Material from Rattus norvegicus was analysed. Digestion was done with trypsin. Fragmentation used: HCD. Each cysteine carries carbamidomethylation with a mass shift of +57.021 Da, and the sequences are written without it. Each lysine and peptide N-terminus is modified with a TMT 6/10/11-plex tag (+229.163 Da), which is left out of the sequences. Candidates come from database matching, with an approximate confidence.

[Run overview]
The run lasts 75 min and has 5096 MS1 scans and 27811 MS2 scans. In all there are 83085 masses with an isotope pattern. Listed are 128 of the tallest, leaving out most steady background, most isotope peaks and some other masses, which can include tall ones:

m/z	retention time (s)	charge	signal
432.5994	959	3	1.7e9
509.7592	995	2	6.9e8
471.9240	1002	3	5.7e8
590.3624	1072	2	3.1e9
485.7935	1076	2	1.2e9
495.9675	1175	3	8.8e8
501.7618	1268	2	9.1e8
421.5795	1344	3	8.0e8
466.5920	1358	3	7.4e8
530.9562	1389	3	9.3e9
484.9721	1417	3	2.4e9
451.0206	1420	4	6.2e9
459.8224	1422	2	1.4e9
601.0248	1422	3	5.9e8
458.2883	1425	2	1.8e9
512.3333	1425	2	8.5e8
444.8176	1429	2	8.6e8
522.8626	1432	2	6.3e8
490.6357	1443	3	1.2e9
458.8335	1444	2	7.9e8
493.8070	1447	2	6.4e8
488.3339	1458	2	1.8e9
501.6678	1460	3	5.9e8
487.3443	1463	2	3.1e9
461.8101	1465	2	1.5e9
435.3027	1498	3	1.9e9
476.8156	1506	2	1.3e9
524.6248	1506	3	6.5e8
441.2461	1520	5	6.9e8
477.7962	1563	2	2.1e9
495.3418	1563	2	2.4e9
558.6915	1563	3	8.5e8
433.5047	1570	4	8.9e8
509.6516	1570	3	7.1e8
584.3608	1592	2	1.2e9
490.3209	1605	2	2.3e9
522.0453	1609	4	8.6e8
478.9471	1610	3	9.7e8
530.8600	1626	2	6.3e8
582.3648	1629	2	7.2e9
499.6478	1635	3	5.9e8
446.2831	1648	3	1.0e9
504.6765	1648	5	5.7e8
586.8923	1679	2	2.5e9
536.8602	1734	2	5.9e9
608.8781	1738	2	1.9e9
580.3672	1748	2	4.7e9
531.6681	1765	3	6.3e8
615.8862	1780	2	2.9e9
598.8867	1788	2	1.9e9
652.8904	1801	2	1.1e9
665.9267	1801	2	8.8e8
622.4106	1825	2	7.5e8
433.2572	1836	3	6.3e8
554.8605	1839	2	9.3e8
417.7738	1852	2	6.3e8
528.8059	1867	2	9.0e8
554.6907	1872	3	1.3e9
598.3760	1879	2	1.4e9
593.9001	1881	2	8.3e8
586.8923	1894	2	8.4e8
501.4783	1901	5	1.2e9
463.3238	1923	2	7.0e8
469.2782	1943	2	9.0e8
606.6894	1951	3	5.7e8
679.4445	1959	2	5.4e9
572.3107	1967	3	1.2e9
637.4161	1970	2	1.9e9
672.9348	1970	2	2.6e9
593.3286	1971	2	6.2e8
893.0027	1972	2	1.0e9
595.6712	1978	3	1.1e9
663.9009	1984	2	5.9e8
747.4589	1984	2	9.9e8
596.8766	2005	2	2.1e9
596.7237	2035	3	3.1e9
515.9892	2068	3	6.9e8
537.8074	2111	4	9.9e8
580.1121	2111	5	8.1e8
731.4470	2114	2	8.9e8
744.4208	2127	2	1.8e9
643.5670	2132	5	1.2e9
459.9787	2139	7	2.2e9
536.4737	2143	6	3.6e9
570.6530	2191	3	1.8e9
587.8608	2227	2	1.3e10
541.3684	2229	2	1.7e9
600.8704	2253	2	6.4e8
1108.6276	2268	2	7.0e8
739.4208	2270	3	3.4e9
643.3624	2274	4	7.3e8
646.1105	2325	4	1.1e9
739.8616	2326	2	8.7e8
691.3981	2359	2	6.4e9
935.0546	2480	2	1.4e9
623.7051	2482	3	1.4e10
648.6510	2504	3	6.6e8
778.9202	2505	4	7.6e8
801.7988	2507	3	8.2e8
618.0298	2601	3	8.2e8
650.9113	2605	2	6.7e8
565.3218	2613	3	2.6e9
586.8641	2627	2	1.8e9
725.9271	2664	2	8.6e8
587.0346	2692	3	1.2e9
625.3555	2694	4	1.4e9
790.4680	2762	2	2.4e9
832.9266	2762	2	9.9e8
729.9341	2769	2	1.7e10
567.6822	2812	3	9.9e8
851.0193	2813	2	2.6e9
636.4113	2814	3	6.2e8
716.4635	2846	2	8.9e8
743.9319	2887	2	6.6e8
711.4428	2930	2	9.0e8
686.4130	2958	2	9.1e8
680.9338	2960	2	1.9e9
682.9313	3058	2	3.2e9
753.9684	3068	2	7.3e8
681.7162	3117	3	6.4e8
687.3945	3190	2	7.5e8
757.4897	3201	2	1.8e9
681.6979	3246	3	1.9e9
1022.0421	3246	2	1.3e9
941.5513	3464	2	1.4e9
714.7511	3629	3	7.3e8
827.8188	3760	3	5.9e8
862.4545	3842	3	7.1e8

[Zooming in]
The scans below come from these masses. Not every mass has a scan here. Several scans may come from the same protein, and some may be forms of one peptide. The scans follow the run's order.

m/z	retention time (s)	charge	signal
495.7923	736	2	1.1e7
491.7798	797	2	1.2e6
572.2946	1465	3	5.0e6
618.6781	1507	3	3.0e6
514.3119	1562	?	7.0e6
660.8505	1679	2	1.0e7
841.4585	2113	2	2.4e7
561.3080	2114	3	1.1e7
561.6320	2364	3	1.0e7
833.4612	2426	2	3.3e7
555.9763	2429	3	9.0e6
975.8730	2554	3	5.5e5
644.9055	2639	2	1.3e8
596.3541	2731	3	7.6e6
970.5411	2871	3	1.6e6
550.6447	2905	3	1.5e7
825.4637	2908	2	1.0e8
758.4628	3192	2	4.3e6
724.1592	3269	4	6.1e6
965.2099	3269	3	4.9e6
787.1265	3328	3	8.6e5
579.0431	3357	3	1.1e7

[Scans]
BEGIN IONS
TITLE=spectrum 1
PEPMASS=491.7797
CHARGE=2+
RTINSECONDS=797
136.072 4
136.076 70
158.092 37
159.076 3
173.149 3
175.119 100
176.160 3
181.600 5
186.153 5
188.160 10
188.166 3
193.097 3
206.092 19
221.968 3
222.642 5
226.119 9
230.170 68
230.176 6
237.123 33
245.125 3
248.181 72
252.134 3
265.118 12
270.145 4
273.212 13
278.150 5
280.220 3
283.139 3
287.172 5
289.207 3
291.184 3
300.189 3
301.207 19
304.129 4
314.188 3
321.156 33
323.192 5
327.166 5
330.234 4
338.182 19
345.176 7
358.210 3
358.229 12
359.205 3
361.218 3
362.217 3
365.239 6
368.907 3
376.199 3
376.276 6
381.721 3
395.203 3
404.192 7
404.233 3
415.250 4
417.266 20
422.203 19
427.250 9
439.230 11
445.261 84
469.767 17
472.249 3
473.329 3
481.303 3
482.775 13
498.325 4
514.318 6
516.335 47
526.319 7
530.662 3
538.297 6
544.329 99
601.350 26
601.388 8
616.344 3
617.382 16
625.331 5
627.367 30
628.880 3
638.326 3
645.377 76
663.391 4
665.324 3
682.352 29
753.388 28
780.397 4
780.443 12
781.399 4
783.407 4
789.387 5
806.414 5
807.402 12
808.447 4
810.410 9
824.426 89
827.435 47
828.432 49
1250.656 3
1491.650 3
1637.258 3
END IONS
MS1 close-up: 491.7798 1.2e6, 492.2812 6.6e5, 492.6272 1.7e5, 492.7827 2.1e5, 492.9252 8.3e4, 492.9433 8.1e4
Peaks accounted for:
136.076  imm Y
158.092  y1-NH3
175.119  y1
230.170  cleaved tag
237.123  int TY-CO
265.118  int TY
273.212  a1
301.207  b1
321.156  y2-NH3
330.234  a2
338.182  y2
345.176  int GSVT
358.229  b2
417.266  a3
422.203  y3-NH3
427.250  b3-H2O
439.230  y3
445.261  b3
482.775  p-H2O++
516.335  a4
526.319  b4-H2O
538.297  y4
544.329  b4
617.382  a5
625.331  y5
627.367  b5-H2O
645.377  b5
665.324  y6-NH3
682.352  y6
780.443  a6
808.447  b6
Leading candidate: AGSVTYR (very strong)

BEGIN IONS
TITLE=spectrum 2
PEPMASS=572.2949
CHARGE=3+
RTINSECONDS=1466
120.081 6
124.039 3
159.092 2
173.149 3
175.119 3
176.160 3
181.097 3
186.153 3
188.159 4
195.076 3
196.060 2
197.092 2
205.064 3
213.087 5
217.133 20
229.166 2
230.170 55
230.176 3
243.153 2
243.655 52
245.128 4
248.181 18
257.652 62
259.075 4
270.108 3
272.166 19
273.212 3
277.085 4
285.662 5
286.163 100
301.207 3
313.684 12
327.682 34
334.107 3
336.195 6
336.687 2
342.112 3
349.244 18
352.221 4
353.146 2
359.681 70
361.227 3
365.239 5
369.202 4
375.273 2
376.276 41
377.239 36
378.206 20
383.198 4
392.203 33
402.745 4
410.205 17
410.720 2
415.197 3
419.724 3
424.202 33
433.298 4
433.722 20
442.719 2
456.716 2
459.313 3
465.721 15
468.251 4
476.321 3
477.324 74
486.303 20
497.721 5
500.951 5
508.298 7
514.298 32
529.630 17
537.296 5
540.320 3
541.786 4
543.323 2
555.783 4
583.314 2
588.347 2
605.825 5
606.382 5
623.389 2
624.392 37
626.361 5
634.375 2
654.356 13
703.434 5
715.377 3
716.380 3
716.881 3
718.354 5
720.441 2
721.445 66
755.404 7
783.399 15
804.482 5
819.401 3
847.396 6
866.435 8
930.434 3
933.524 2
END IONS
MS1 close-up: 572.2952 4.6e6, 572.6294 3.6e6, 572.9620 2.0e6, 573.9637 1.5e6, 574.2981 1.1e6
Peaks accounted for:
120.081  imm F
205.064  int GM(+15.99)
217.133  int PF-CO
230.170  cleaved tag
245.128  int PF
257.652  b2++
259.075  int M(+15.99)E-H2O
277.085  int M(+15.99)E
286.163  b3++
334.107  int GM(+15.99)E
349.244  a1
352.221  y4-H2O++
359.681  b4++
361.227  y4++
376.276  y1
377.239  b1
415.197  b5-H2O++
424.202  b5++
459.313  y2-H2O
477.324  y2
486.303  a2
497.721  b6++
514.298  b2
543.323  a3
606.382  y3-H2O
624.392  y3
654.356  b4-CH4SO
703.434  y4-H2O
718.354  b4
721.445  y4
783.399  b5-CH4SO
804.482  y5-CH4SO
819.401  a5
847.396  b5
930.434  b6-CH4SO
933.524  y6-CH4SO
Leading candidate: FHGM(+15.99)EM(+15.99)PFTK (very strong)

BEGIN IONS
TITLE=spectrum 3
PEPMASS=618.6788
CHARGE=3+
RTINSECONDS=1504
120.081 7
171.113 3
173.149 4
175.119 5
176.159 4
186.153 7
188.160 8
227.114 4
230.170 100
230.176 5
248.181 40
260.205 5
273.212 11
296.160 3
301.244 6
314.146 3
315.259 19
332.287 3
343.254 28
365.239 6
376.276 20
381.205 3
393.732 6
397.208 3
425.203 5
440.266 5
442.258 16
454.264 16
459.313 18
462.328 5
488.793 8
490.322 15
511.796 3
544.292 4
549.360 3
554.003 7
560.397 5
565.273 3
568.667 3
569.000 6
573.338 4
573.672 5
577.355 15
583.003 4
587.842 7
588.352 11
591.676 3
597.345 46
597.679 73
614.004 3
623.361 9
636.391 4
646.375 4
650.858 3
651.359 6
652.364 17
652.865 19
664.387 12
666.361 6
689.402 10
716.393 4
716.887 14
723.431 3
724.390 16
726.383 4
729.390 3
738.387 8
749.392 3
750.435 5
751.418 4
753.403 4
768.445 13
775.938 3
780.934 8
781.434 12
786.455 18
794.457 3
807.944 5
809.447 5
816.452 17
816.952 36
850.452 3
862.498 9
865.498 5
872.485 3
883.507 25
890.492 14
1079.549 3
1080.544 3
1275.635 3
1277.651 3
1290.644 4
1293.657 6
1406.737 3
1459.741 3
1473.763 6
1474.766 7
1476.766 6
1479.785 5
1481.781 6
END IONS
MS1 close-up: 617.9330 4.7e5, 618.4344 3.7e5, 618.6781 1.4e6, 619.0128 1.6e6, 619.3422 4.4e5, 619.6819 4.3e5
Peaks accounted for:
120.081  imm F
230.170  cleaved tag
315.259  a1
343.254  b1
376.276  y1
454.264  b6++
459.313  y2-CH4SO
462.328  a2
490.322  b2
549.360  a3
577.355  b3
588.352  y3-CH4SO
597.345  p-CH4SO+++
597.679  p-CH4SO+++ 13C
636.391  a4
646.375  b4-H2O
664.387  b4
666.361  b10++
689.402  y4-CH4SO
751.418  b5
753.403  y4
786.455  y5-CH4SO
850.452  y5
883.507  y6-CH4SO
890.492  b6-NH3
Leading candidate: LFSSSRPPTEM(+15.99)K (very strong)

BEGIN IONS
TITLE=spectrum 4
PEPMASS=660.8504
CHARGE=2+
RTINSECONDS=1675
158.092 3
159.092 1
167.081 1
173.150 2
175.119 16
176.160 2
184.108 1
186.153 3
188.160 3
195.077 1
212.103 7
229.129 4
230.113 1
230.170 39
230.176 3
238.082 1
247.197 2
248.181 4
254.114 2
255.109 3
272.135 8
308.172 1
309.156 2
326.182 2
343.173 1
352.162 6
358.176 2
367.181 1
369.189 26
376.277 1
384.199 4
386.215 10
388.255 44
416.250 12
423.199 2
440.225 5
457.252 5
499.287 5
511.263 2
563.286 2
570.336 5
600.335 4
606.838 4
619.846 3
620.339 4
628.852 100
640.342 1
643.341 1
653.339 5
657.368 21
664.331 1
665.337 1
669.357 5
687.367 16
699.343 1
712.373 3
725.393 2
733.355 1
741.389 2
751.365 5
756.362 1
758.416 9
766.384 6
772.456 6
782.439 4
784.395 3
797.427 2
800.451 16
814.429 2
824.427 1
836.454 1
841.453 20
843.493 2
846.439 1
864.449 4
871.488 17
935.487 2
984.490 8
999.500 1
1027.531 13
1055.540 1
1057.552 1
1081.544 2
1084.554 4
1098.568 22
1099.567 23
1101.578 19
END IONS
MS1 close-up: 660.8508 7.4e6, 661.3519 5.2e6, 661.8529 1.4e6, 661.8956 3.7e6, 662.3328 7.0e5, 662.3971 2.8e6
Peaks accounted for:
158.092  y1-NH3
159.092  imm W
175.119  y1
229.129  y4++
230.170  cleaved tag
272.135  y2-NH3
369.189  y3-NH3
386.215  y3
388.255  a1
416.250  b1
440.225  y4-NH3
457.252  y4
499.287  b2-CH4SO
563.286  b2
570.336  y5
600.335  b3-CH4SO
628.852  p-CH4SO++
640.342  y6-NH3
657.368  y6
664.331  b3
687.367  b4-CH4SO
733.355  b4-H2O
741.389  y7-NH3
751.365  b4
758.416  y7
800.451  b5-CH4SO
836.454  a5
841.453  y8-CH4SO
846.439  b5-H2O
864.449  b5
871.488  b6-CH4SO
935.487  b6
Leading candidate: WM(+15.99)TSLAPNR (very strong)

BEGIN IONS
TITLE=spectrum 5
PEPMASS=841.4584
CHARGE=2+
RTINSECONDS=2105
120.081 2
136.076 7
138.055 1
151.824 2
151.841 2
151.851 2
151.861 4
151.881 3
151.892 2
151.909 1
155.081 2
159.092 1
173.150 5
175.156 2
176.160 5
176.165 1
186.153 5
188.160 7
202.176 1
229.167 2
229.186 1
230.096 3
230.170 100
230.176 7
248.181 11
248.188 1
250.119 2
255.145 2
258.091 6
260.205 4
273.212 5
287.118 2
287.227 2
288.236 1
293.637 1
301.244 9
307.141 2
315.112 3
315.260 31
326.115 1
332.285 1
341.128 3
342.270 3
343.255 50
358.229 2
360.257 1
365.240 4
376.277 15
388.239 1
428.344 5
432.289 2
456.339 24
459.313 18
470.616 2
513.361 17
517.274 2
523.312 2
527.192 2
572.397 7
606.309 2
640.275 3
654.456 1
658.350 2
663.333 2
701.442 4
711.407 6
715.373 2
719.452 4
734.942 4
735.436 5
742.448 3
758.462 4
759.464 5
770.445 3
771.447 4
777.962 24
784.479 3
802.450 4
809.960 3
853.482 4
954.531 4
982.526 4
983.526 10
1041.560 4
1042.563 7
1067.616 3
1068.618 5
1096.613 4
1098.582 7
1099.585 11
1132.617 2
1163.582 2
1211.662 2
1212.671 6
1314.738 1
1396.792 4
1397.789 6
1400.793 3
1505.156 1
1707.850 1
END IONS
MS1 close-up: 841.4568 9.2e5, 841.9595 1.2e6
Peaks accounted for:
230.170  cleaved tag
315.112  int GPC
315.260  a1
343.255  b1
376.277  y1
428.344  a2
456.339  b2
459.313  y2-CH4SO
513.361  b3
523.312  y2
572.397  y3-CH4SO
701.442  y4-CH4SO
742.448  a5
770.445  b5
853.482  b6-CH4SO
982.526  b7-CH4SO
Leading candidate: LLGPCM(+15.99)EIM(+15.99)K (very strong)

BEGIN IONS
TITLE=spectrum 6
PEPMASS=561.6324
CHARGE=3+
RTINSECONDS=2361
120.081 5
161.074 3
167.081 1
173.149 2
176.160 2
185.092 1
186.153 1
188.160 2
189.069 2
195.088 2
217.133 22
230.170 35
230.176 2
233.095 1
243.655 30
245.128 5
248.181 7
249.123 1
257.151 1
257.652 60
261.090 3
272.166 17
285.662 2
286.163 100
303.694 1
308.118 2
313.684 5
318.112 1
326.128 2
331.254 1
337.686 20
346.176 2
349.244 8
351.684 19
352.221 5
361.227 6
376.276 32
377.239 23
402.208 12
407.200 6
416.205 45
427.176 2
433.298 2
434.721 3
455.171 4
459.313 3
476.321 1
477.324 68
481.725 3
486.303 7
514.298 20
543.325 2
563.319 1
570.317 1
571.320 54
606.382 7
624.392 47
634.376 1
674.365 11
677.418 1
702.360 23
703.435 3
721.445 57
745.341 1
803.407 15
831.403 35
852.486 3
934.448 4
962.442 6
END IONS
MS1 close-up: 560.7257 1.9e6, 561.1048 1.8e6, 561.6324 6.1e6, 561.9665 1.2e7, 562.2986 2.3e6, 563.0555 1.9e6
Relative to scan 2, this peptide measures about 31.99 Da lighter. Shared peaks include scan 2's b2, b2++, b3++, y1, y2, y3, y4 and y4++. Moved by the same mass, divided by the ion's charge: scan 2's b6++ to 481.725.
Peaks accounted for:
120.081  imm F
161.074  int GM-CO
189.069  int GM
195.088  int HG
217.133  int PF-CO
230.170  cleaved tag
233.095  int ME-CO
245.128  int PF
249.123  int FT
257.652  b2++
261.090  int ME
286.163  b3++
303.694  y3-H2O++
318.112  int GME
326.128  int HGM
346.176  int PFT
349.244  a1
351.684  b4++
352.221  y4-H2O++
361.227  y4++
376.276  y1
377.239  b1
407.200  b5-H2O++
416.205  b5++
455.171  int HGME
459.313  y2-H2O
477.324  y2
481.725  b6++
486.303  a2
514.298  b2
543.325  a3
571.320  b3
606.382  y3-H2O
624.392  y3
674.365  a4
702.360  b4
703.435  y4-H2O
721.445  y4
803.407  a5
831.403  b5
852.486  y5
934.448  a6
962.442  b6
Leading candidate: FHGMEMPFTK (very strong)

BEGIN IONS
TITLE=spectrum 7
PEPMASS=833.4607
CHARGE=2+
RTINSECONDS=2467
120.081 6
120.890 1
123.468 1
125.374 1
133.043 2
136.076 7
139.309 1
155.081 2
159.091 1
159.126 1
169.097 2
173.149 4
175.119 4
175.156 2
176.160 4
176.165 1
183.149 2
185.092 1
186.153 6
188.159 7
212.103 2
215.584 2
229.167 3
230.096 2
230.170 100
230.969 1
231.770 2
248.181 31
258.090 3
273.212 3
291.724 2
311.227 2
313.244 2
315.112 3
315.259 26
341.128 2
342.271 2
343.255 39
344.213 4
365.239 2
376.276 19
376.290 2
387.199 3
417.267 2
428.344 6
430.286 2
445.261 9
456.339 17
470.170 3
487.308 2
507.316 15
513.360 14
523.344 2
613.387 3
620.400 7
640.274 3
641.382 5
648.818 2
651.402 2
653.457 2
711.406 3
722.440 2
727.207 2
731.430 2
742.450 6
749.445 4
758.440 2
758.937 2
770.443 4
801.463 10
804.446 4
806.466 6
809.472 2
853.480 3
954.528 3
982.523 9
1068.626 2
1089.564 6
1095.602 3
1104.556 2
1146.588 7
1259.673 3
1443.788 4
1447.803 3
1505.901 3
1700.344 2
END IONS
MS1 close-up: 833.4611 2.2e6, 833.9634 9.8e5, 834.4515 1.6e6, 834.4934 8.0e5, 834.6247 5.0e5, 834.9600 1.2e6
Relative to scan 5, the neutral mass is about 16.00 Da lighter. Shared peaks include scan 5's b1, b2, b3, b5 and y1. Shifted by that mass: that scan's y2 to 507.316.
Peaks accounted for:
133.043  imm C(cam)
230.170  cleaved tag
315.112  int GPC
315.259  a1
343.255  b1
376.276  y1
428.344  a2
456.339  b2
507.316  y2
513.360  b3
620.400  y3
731.430  y4-H2O
742.450  a5
749.445  y4
770.443  b5
801.463  p-CH4SO++
853.480  b6-CH4SO
982.523  b7-CH4SO
1089.564  y7-CH4SO
1095.602  b8-CH4SO
1146.588  y8-CH4SO
1259.673  y9-CH4SO
Leading candidate: LLGPCM(+15.99)EIMK (very strong)

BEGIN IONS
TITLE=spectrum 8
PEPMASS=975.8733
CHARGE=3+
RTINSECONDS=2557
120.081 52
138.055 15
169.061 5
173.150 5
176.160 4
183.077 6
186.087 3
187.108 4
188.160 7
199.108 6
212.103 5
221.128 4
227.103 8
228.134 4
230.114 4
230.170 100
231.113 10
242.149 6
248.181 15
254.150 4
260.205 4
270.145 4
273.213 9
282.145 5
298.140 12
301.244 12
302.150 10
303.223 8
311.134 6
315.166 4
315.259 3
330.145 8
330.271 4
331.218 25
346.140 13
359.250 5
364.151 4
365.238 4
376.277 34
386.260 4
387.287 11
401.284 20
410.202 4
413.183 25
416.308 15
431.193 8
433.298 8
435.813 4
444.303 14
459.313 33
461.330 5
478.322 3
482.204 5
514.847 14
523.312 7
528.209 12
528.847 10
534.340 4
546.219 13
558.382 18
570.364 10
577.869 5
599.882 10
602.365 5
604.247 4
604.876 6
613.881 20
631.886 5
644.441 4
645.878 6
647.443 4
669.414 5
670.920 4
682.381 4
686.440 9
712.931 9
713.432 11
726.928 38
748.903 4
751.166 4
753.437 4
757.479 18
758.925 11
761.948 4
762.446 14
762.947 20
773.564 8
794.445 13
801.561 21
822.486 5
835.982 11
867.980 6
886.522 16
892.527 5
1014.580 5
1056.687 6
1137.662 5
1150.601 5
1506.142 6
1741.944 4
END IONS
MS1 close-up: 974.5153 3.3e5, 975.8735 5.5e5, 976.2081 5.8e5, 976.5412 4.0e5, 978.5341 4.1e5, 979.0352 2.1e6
Peaks accounted for:
120.081  imm F
230.170  cleaved tag
298.140  int PEA
303.223  a1
331.218  b1
359.250  y1-NH3
376.277  y1
401.284  b3++
416.308  a2
444.303  b2
459.313  y2-CH4SO
478.322  b5++
523.312  y2
528.847  b6++
558.382  y3-CH4SO
602.365  b7++
645.878  b8++
686.440  y4-CH4SO
757.479  y5-CH4SO
758.925  b10++
773.564  a3
794.445  b11++
801.561  b3
867.980  b12++
886.522  y6-CH4SO
1014.580  y7-CH4SO
1056.687  b6
Leading candidate: TLKPGTM(+15.99)SPEAFLQEAQVM(+15.99)K (very strong)

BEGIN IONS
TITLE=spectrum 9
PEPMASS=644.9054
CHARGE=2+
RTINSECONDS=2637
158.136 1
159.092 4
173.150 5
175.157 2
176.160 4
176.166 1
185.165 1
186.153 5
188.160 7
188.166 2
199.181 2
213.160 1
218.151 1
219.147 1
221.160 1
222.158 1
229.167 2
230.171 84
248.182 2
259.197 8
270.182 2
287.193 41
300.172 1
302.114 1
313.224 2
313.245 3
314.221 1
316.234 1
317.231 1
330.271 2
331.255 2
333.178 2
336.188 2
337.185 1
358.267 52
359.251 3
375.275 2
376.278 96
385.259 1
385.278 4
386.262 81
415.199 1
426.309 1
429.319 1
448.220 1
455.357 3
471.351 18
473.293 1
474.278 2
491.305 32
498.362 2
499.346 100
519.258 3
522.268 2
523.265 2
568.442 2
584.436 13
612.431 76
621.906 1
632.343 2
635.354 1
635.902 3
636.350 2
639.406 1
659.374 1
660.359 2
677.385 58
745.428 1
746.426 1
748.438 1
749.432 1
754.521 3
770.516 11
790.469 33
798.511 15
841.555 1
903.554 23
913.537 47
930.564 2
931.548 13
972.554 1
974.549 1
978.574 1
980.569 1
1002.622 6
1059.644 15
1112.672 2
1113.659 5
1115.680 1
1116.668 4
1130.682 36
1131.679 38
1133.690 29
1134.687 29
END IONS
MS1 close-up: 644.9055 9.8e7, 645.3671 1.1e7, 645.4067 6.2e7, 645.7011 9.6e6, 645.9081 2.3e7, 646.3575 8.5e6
Peaks accounted for:
159.092  imm W
185.165  int VL-CO
213.160  int VL
230.171  cleaved tag
259.197  a1
287.193  b1
300.172  int LW
302.114  int WD
358.267  a2
359.251  y1-NH3
376.278  y1
386.262  b2
415.199  int LWD
471.351  a3
473.293  y2-H2O
474.278  y2-NH3
491.305  y2
499.346  b3
584.436  a4
612.431  b4
635.902  p-H2O++
659.374  y3-H2O
660.359  y3-NH3
677.385  y3
770.516  a5
790.469  y4
798.511  b5
903.554  y5
913.537  b6
1002.622  y6
Leading candidate: GVLLWDK (very strong)

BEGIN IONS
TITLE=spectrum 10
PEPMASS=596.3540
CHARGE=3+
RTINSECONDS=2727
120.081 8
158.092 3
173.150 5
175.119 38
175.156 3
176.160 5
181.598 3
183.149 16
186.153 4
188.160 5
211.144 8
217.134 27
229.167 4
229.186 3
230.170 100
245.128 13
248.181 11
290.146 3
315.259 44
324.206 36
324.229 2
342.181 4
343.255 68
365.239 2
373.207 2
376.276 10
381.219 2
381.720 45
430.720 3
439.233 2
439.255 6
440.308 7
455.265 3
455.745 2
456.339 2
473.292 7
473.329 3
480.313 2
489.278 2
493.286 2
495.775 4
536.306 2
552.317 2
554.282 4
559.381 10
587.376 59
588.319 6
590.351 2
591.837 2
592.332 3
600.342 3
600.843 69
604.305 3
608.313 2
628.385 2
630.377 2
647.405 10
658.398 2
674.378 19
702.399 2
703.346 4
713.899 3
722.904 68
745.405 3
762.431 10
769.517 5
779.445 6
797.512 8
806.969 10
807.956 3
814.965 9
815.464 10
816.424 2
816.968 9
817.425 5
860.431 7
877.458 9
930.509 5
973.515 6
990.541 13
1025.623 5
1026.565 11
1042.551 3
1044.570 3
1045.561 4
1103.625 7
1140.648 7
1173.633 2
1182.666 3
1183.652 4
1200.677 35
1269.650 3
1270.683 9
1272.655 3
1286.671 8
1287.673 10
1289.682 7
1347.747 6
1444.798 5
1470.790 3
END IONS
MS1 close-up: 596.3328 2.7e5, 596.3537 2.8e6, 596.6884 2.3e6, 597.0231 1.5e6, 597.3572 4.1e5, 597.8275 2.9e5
Peaks accounted for:
120.081  imm F
158.092  y1-NH3
175.119  y1
183.149  int PI-CO
211.144  int PI
217.134  int PF-CO
230.170  cleaved tag
245.128  int PF
290.146  y2
315.259  a1
324.206  y3++
324.229  int PII
342.181  int PFP
343.255  b1
373.207  y4-NH3++
381.720  y4++
430.720  y5-NH3++
439.233  y5++
439.255  int PIID
440.308  b2
455.265  int PFPI
473.292  int DK
495.775  y6++
552.317  y7++
554.282  int PIIDD
559.381  a3
587.376  b3
588.319  int DDK
590.351  p-H2O+++
591.837  y8-H2O++
592.332  y8-NH3++
600.843  y8++
630.377  y3-NH3
647.405  y3
674.378  y9++
703.346  int DDKD
713.899  y10-H2O++
722.904  y10++
745.405  y4-NH3
762.431  y4
769.517  a5
797.512  b5
806.969  b10++
860.431  y5-NH3
877.458  y5
973.515  y6-NH3
990.541  y6
1025.623  b7
1103.625  y7
1140.648  b8
1182.666  y8-H2O
1183.652  y8-NH3
1200.677  y8
1347.747  y9
1444.798  y10
Leading candidate: LPFPIIDDKDR (very strong)

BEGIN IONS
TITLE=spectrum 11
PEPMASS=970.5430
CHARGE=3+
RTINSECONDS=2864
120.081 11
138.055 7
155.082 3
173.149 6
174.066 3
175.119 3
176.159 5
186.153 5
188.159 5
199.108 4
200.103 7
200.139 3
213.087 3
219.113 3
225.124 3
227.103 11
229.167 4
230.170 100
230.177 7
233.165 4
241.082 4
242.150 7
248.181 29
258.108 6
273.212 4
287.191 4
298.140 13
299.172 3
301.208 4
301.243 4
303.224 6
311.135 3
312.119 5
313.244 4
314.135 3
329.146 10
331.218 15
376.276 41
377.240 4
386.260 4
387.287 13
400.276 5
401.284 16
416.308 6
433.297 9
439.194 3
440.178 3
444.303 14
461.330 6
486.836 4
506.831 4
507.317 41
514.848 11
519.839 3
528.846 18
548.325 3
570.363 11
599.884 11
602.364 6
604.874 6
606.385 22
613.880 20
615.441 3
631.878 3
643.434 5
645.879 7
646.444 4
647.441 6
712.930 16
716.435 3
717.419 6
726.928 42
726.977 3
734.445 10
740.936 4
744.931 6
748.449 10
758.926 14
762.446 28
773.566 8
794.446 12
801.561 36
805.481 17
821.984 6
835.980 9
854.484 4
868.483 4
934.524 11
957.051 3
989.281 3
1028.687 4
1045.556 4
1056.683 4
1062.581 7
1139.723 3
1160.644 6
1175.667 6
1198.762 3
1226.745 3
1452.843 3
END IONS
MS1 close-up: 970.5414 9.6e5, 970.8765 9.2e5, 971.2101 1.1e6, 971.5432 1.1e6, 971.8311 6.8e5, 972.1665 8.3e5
Relative to scan 8, this peptide measures about 15.99 Da lighter. Shared peaks include scan 8's b3++, b6, b6++, b7++, b8++, b10++, b11++ and y1. Moved by the same mass: that scan's y2 to 507.317.
Peaks accounted for:
120.081  imm F
230.170  cleaved tag
298.140  int PEA
299.172  int AQV
303.224  a1
311.135  int QEA-H2O
314.135  int SPE
329.146  int QEA
331.218  b1
376.276  y1
401.284  b3++
416.308  a2
444.303  b2
507.317  y2
519.839  b6-H2O++
528.846  b6++
602.364  b7++
606.385  y3
645.879  b8++
716.435  y4-H2O
717.419  y4-NH3
734.445  y4
758.926  b10++
773.566  a3
794.446  b11++
801.561  b3
805.481  y5
934.524  y6
1028.687  a6
1045.556  y7-NH3
1056.683  b6
1062.581  y7
1139.723  b7-CH4SO
1175.667  y8
1226.745  b8-CH4SO
1452.843  b10-CH4SO
Leading candidate: TLKPGTM(+15.99)SPEAFLQEAQVMK (very strong)

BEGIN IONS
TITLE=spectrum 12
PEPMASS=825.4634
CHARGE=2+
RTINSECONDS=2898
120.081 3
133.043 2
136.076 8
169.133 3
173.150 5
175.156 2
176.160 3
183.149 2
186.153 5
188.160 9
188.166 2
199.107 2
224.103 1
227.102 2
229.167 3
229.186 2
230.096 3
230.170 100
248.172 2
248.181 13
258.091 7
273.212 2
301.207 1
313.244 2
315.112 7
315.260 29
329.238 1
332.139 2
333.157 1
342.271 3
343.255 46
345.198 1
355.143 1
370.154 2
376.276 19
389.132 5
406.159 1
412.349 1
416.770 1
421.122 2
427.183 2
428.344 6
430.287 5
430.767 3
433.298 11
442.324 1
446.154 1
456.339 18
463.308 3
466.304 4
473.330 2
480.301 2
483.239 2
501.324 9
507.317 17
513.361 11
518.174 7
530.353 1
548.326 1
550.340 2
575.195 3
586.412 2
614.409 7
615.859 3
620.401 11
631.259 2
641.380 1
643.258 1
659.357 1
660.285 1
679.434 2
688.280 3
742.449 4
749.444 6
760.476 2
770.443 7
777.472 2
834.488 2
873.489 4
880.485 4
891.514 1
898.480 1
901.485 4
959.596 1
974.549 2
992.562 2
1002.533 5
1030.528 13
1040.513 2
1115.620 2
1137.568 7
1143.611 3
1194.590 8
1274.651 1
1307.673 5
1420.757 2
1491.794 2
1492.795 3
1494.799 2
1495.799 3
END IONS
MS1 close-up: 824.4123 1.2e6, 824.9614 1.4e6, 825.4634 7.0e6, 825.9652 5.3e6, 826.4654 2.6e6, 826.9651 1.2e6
Against scan 7, this peptide measures about 15.99 Da lighter. The peaks in common include scan 7's b1, b2, b3, b5, y1, y2, y3 and y4.
Peaks accounted for:
133.043  imm C(cam)
230.170  cleaved tag
315.112  int GPC
315.260  a1
343.255  b1
376.276  y1
389.132  int PCM
421.122  int CME
428.344  a2
446.154  int GPCM
456.339  b2
507.317  y2
513.361  b3
518.174  int PCME
620.401  y3
631.259  int PCMEI
742.449  a5
749.444  y4
770.443  b5
873.489  a6
880.485  y5
901.485  b6
1002.533  a7
1030.528  b7
1040.513  y6
1115.620  a8
1137.568  y7
1143.611  b8
1194.590  y8
1274.651  b9
1307.673  y9
Leading candidate: LLGPCMEIMK (very strong)

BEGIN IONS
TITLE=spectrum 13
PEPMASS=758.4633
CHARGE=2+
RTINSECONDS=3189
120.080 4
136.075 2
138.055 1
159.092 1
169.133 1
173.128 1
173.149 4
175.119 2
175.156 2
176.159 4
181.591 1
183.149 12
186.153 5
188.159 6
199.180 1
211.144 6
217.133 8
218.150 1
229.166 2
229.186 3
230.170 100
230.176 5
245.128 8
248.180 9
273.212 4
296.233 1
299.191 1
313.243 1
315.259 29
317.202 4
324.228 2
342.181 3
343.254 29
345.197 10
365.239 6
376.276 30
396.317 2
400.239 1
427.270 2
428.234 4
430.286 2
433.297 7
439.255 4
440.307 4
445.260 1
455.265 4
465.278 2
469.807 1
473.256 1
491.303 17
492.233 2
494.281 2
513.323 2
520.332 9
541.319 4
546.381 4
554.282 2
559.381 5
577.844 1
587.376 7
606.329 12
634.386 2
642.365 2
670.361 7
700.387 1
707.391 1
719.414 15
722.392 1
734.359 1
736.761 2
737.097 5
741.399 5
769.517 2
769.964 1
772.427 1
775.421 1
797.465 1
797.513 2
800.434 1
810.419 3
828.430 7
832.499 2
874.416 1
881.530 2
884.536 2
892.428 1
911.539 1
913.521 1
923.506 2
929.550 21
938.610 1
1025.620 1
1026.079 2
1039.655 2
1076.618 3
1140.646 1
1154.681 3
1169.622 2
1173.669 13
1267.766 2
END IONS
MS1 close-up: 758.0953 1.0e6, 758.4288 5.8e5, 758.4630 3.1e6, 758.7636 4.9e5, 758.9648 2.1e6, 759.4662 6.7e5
Relative to scan 10, the neutral mass is about 271.13 Da lighter. The peaks in common include scan 10's b1, b2, b3, b5, b7 and b8. Moved by the same mass: scan 10's y3 to 376.276 (y1 here), y4 to 491.303 (y2 here), y5 to 606.329 (y3 here), y6 to 719.414 (y4 here), y7 to 832.499 (y5 here).
Peaks accounted for:
120.080  imm F
230.170  cleaved tag
315.259  a1
324.228  int PII
342.181  int PFP
343.254  b1
376.276  y1
439.255  int PIID
440.307  b2
455.265  int PFPI
465.278  y6++
491.303  y2
554.282  int PIIDD
559.381  a3
587.376  b3
606.329  y3
719.414  y4
769.517  a5
797.513  b5
832.499  y5
911.539  y6-H2O
929.550  y6
1025.620  b7
1076.618  y7
1140.646  b8
1173.669  y8
Leading candidate: LPFPIIDDK (very strong)

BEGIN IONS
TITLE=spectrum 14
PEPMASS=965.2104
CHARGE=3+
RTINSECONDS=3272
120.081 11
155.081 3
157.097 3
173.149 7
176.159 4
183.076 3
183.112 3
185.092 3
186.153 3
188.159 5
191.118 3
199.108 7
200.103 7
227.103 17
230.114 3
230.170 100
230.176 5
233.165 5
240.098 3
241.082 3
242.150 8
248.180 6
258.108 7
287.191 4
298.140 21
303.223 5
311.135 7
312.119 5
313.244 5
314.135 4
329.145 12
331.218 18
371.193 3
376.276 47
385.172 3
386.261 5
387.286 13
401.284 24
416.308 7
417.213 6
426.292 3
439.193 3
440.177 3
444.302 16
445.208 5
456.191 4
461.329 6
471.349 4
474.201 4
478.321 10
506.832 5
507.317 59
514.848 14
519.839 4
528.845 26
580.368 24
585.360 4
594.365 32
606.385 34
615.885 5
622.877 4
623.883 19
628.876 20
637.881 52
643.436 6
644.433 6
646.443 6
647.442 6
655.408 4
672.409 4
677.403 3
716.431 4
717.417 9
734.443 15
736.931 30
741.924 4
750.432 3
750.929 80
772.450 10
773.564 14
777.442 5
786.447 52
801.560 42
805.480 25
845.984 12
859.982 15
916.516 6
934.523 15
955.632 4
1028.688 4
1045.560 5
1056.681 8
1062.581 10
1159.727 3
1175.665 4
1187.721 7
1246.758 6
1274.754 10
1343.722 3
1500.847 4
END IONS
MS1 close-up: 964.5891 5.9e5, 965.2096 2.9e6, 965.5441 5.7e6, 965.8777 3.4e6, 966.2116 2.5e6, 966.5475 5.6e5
Compared with scan 11, this peptide measures about 16.00 Da lighter. Shared peaks include that scan's y1, y2, y3, y4, y5, y6, y7 and y8. Moved by the same mass, divided by the ion's charge: that scan's b7++ to 594.365, b8++ to 637.881, b10++ to 750.929, b11++ to 786.447.
Peaks accounted for:
120.081  imm F
155.081  int PG
157.097  int SP-CO
185.092  int SP
199.108  int PE-CO
200.103  int AQ
227.103  int PE
230.114  int QE-CO
230.170  cleaved tag
240.098  int QE-H2O
242.150  int LQ
258.108  int QE
298.140  int PEA
303.223  a1
311.135  int QEA-H2O
314.135  int SPE
329.145  int QEA
331.218  b1
371.193  int LQE
376.276  y1
385.172  int SPEA
401.284  b3++
416.308  a2
426.292  b2-H2O
444.302  b2
445.208  int PEAF
471.349  int LK
474.201  int PGTMS
478.321  b5++
507.317  y2
519.839  b6-H2O++
528.845  b6++
585.360  b7-H2O++
594.365  b7++
606.385  y3
628.876  b8-H2O++
637.881  b8++
677.403  b9-H2O++
716.431  y4-H2O
717.417  y4-NH3
734.443  y4
741.924  b10-H2O++
750.929  b10++
773.564  a3
777.442  b11-H2O++
786.447  b11++
801.560  b3
805.480  y5
859.982  b12++
916.516  b13++
934.523  y6
955.632  b5
1028.688  a6
1045.560  y7-NH3
1056.681  b6
1062.581  y7
1159.727  a7
1175.665  y8
1187.721  b7
1246.758  a8
1274.754  b8
1500.847  b10
Leading candidate: TLKPGTMSPEAFLQEAQVMK (very strong)

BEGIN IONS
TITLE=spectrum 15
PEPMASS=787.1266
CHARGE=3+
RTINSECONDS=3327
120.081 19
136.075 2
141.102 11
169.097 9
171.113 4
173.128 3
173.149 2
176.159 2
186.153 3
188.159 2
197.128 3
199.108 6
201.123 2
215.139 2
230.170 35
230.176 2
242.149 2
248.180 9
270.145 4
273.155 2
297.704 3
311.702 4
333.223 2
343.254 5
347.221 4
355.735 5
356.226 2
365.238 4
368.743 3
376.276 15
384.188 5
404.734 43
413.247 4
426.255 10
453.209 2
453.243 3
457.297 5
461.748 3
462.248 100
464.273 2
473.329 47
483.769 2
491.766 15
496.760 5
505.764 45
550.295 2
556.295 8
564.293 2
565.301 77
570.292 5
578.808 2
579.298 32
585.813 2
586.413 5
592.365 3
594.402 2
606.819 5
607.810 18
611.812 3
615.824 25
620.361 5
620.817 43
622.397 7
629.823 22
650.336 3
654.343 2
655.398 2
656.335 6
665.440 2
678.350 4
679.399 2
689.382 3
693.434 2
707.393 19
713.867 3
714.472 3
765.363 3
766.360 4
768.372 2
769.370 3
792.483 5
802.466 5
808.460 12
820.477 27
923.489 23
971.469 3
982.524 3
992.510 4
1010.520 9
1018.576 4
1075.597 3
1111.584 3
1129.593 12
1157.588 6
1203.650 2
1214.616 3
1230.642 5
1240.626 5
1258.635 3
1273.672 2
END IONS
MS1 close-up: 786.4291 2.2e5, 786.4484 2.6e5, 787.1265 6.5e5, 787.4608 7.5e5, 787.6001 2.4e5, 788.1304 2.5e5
Peaks accounted for:
136.075  imm Y
230.170  cleaved tag
343.254  b1
376.276  y1
457.297  b2
473.329  y2
586.413  y3
592.365  a3
620.361  b3
679.399  a4
689.382  b4-H2O
707.393  b4
714.472  y4
792.483  a5
802.466  b5-H2O
820.477  b5
1018.576  b7
1075.597  b8
1203.650  b9
1273.672  b10-NH3
Leading candidate: LNYSLPTGQSIEIQLPK (very strong)

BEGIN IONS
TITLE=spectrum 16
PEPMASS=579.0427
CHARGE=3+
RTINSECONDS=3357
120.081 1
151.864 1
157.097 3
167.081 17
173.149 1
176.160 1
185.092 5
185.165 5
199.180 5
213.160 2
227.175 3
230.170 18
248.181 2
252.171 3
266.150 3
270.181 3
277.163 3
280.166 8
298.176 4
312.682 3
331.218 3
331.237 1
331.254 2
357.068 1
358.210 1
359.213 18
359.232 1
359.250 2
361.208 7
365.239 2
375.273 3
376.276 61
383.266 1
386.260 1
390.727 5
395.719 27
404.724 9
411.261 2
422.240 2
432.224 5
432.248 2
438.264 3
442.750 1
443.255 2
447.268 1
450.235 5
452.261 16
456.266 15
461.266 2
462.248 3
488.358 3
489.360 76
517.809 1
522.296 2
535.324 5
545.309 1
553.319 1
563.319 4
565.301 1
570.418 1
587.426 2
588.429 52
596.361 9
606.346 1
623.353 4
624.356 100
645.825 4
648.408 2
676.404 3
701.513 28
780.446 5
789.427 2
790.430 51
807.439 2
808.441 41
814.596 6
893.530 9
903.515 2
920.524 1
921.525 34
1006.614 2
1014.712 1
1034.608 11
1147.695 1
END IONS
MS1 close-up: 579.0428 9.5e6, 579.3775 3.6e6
Peaks accounted for:
157.097  int PS-CO
167.081  int PS-H2O
185.092  int PS
185.165  int LV-CO
199.180  int LL-CO
213.160  int LV
227.175  int LL
230.170  cleaved tag
266.150  int PPA
280.166  int PSL-H2O
298.176  int PSL
331.218  a1
359.213  b1
359.250  y1-NH3
376.276  y1
411.261  int PSLL
450.235  int PPAPS
456.266  b2
489.360  y2
553.319  b3
563.319  int PPAPSL
570.418  y3-H2O
588.429  y3
596.361  a4
606.346  b4-H2O
624.356  b4
701.513  y4
780.446  a6
790.430  b6-H2O
808.441  b6
814.596  y5
893.530  a7
903.515  b7-H2O
921.525  b7
1006.614  a8
1014.712  y7
1034.608  b8
1147.695  b9
Leading candidate: EPPAPSLLLVLK (very strong)

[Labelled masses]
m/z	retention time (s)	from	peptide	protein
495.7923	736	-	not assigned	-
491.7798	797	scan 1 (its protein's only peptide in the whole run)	AGSVTYR	Dmwd (rests on one peptide)
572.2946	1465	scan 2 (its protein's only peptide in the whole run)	FHGM(+15.99)EM(+15.99)PFTK	Chkb (rests on one peptide)
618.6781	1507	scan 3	LFSSSRPPTEM(+15.99)K	Ppip5k1
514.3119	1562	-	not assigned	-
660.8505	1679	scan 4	WM(+15.99)TSLAPNR	Ngef
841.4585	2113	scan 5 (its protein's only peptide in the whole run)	LLGPCM(+15.99)EIM(+15.99)K	Prkar2b (rests on one peptide)
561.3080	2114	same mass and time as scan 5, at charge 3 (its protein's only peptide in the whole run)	LLGPCM(+15.99)EIM(+15.99)K	Prkar2b (rests on one peptide)
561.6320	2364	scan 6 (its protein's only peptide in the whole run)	FHGMEMPFTK	Chkb (rests on one peptide)
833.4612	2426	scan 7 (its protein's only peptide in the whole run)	LLGPCM(+15.99)EIMK	Prkar2b (rests on one peptide)
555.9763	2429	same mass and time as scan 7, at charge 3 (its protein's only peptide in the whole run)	LLGPCM(+15.99)EIMK	Prkar2b (rests on one peptide)
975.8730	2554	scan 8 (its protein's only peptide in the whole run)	TLKPGTM(+15.99)SPEAFLQEAQVM(+15.99)K	Src (or a close relative) (rests on one peptide)
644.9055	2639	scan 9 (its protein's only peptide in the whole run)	GVLLWDK	Nt5dc3 (rests on one peptide)
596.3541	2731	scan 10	LPFPIIDDKDR	Prdx6
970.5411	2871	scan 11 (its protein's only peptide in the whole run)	TLKPGTM(+15.99)SPEAFLQEAQVMK	Src (or a close relative) (rests on one peptide)
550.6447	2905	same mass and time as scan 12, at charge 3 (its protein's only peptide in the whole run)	LLGPCMEIMK	Prkar2b (rests on one peptide)
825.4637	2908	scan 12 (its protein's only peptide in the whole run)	LLGPCMEIMK	Prkar2b (rests on one peptide)
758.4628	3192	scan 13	LPFPIIDDK	Prdx6
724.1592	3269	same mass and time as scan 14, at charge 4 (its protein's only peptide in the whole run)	TLKPGTMSPEAFLQEAQVMK	Src (or a close relative) (rests on one peptide)
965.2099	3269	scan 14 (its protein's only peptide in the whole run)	TLKPGTMSPEAFLQEAQVMK	Src (or a close relative) (rests on one peptide)
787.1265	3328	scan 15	LNYSLPTGQSIEIQLPK	Tnc
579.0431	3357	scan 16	EPPAPSLLLVLK	Ppip5k1

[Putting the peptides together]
- Scans 3 and 16: 2 peptides of Inositol hexakisphosphate and diphosphoinositol-pentakisphosphate kinase 1 (Ppip5k1, P0C644). These scans cover residues 513-524 and 1001-1012 of its 1434 residues.
- Scans 10 and 13: 2 peptides of Peroxiredoxin-6 (Prdx6, O35244). These scans cover residues 98-108 of its 224 residues.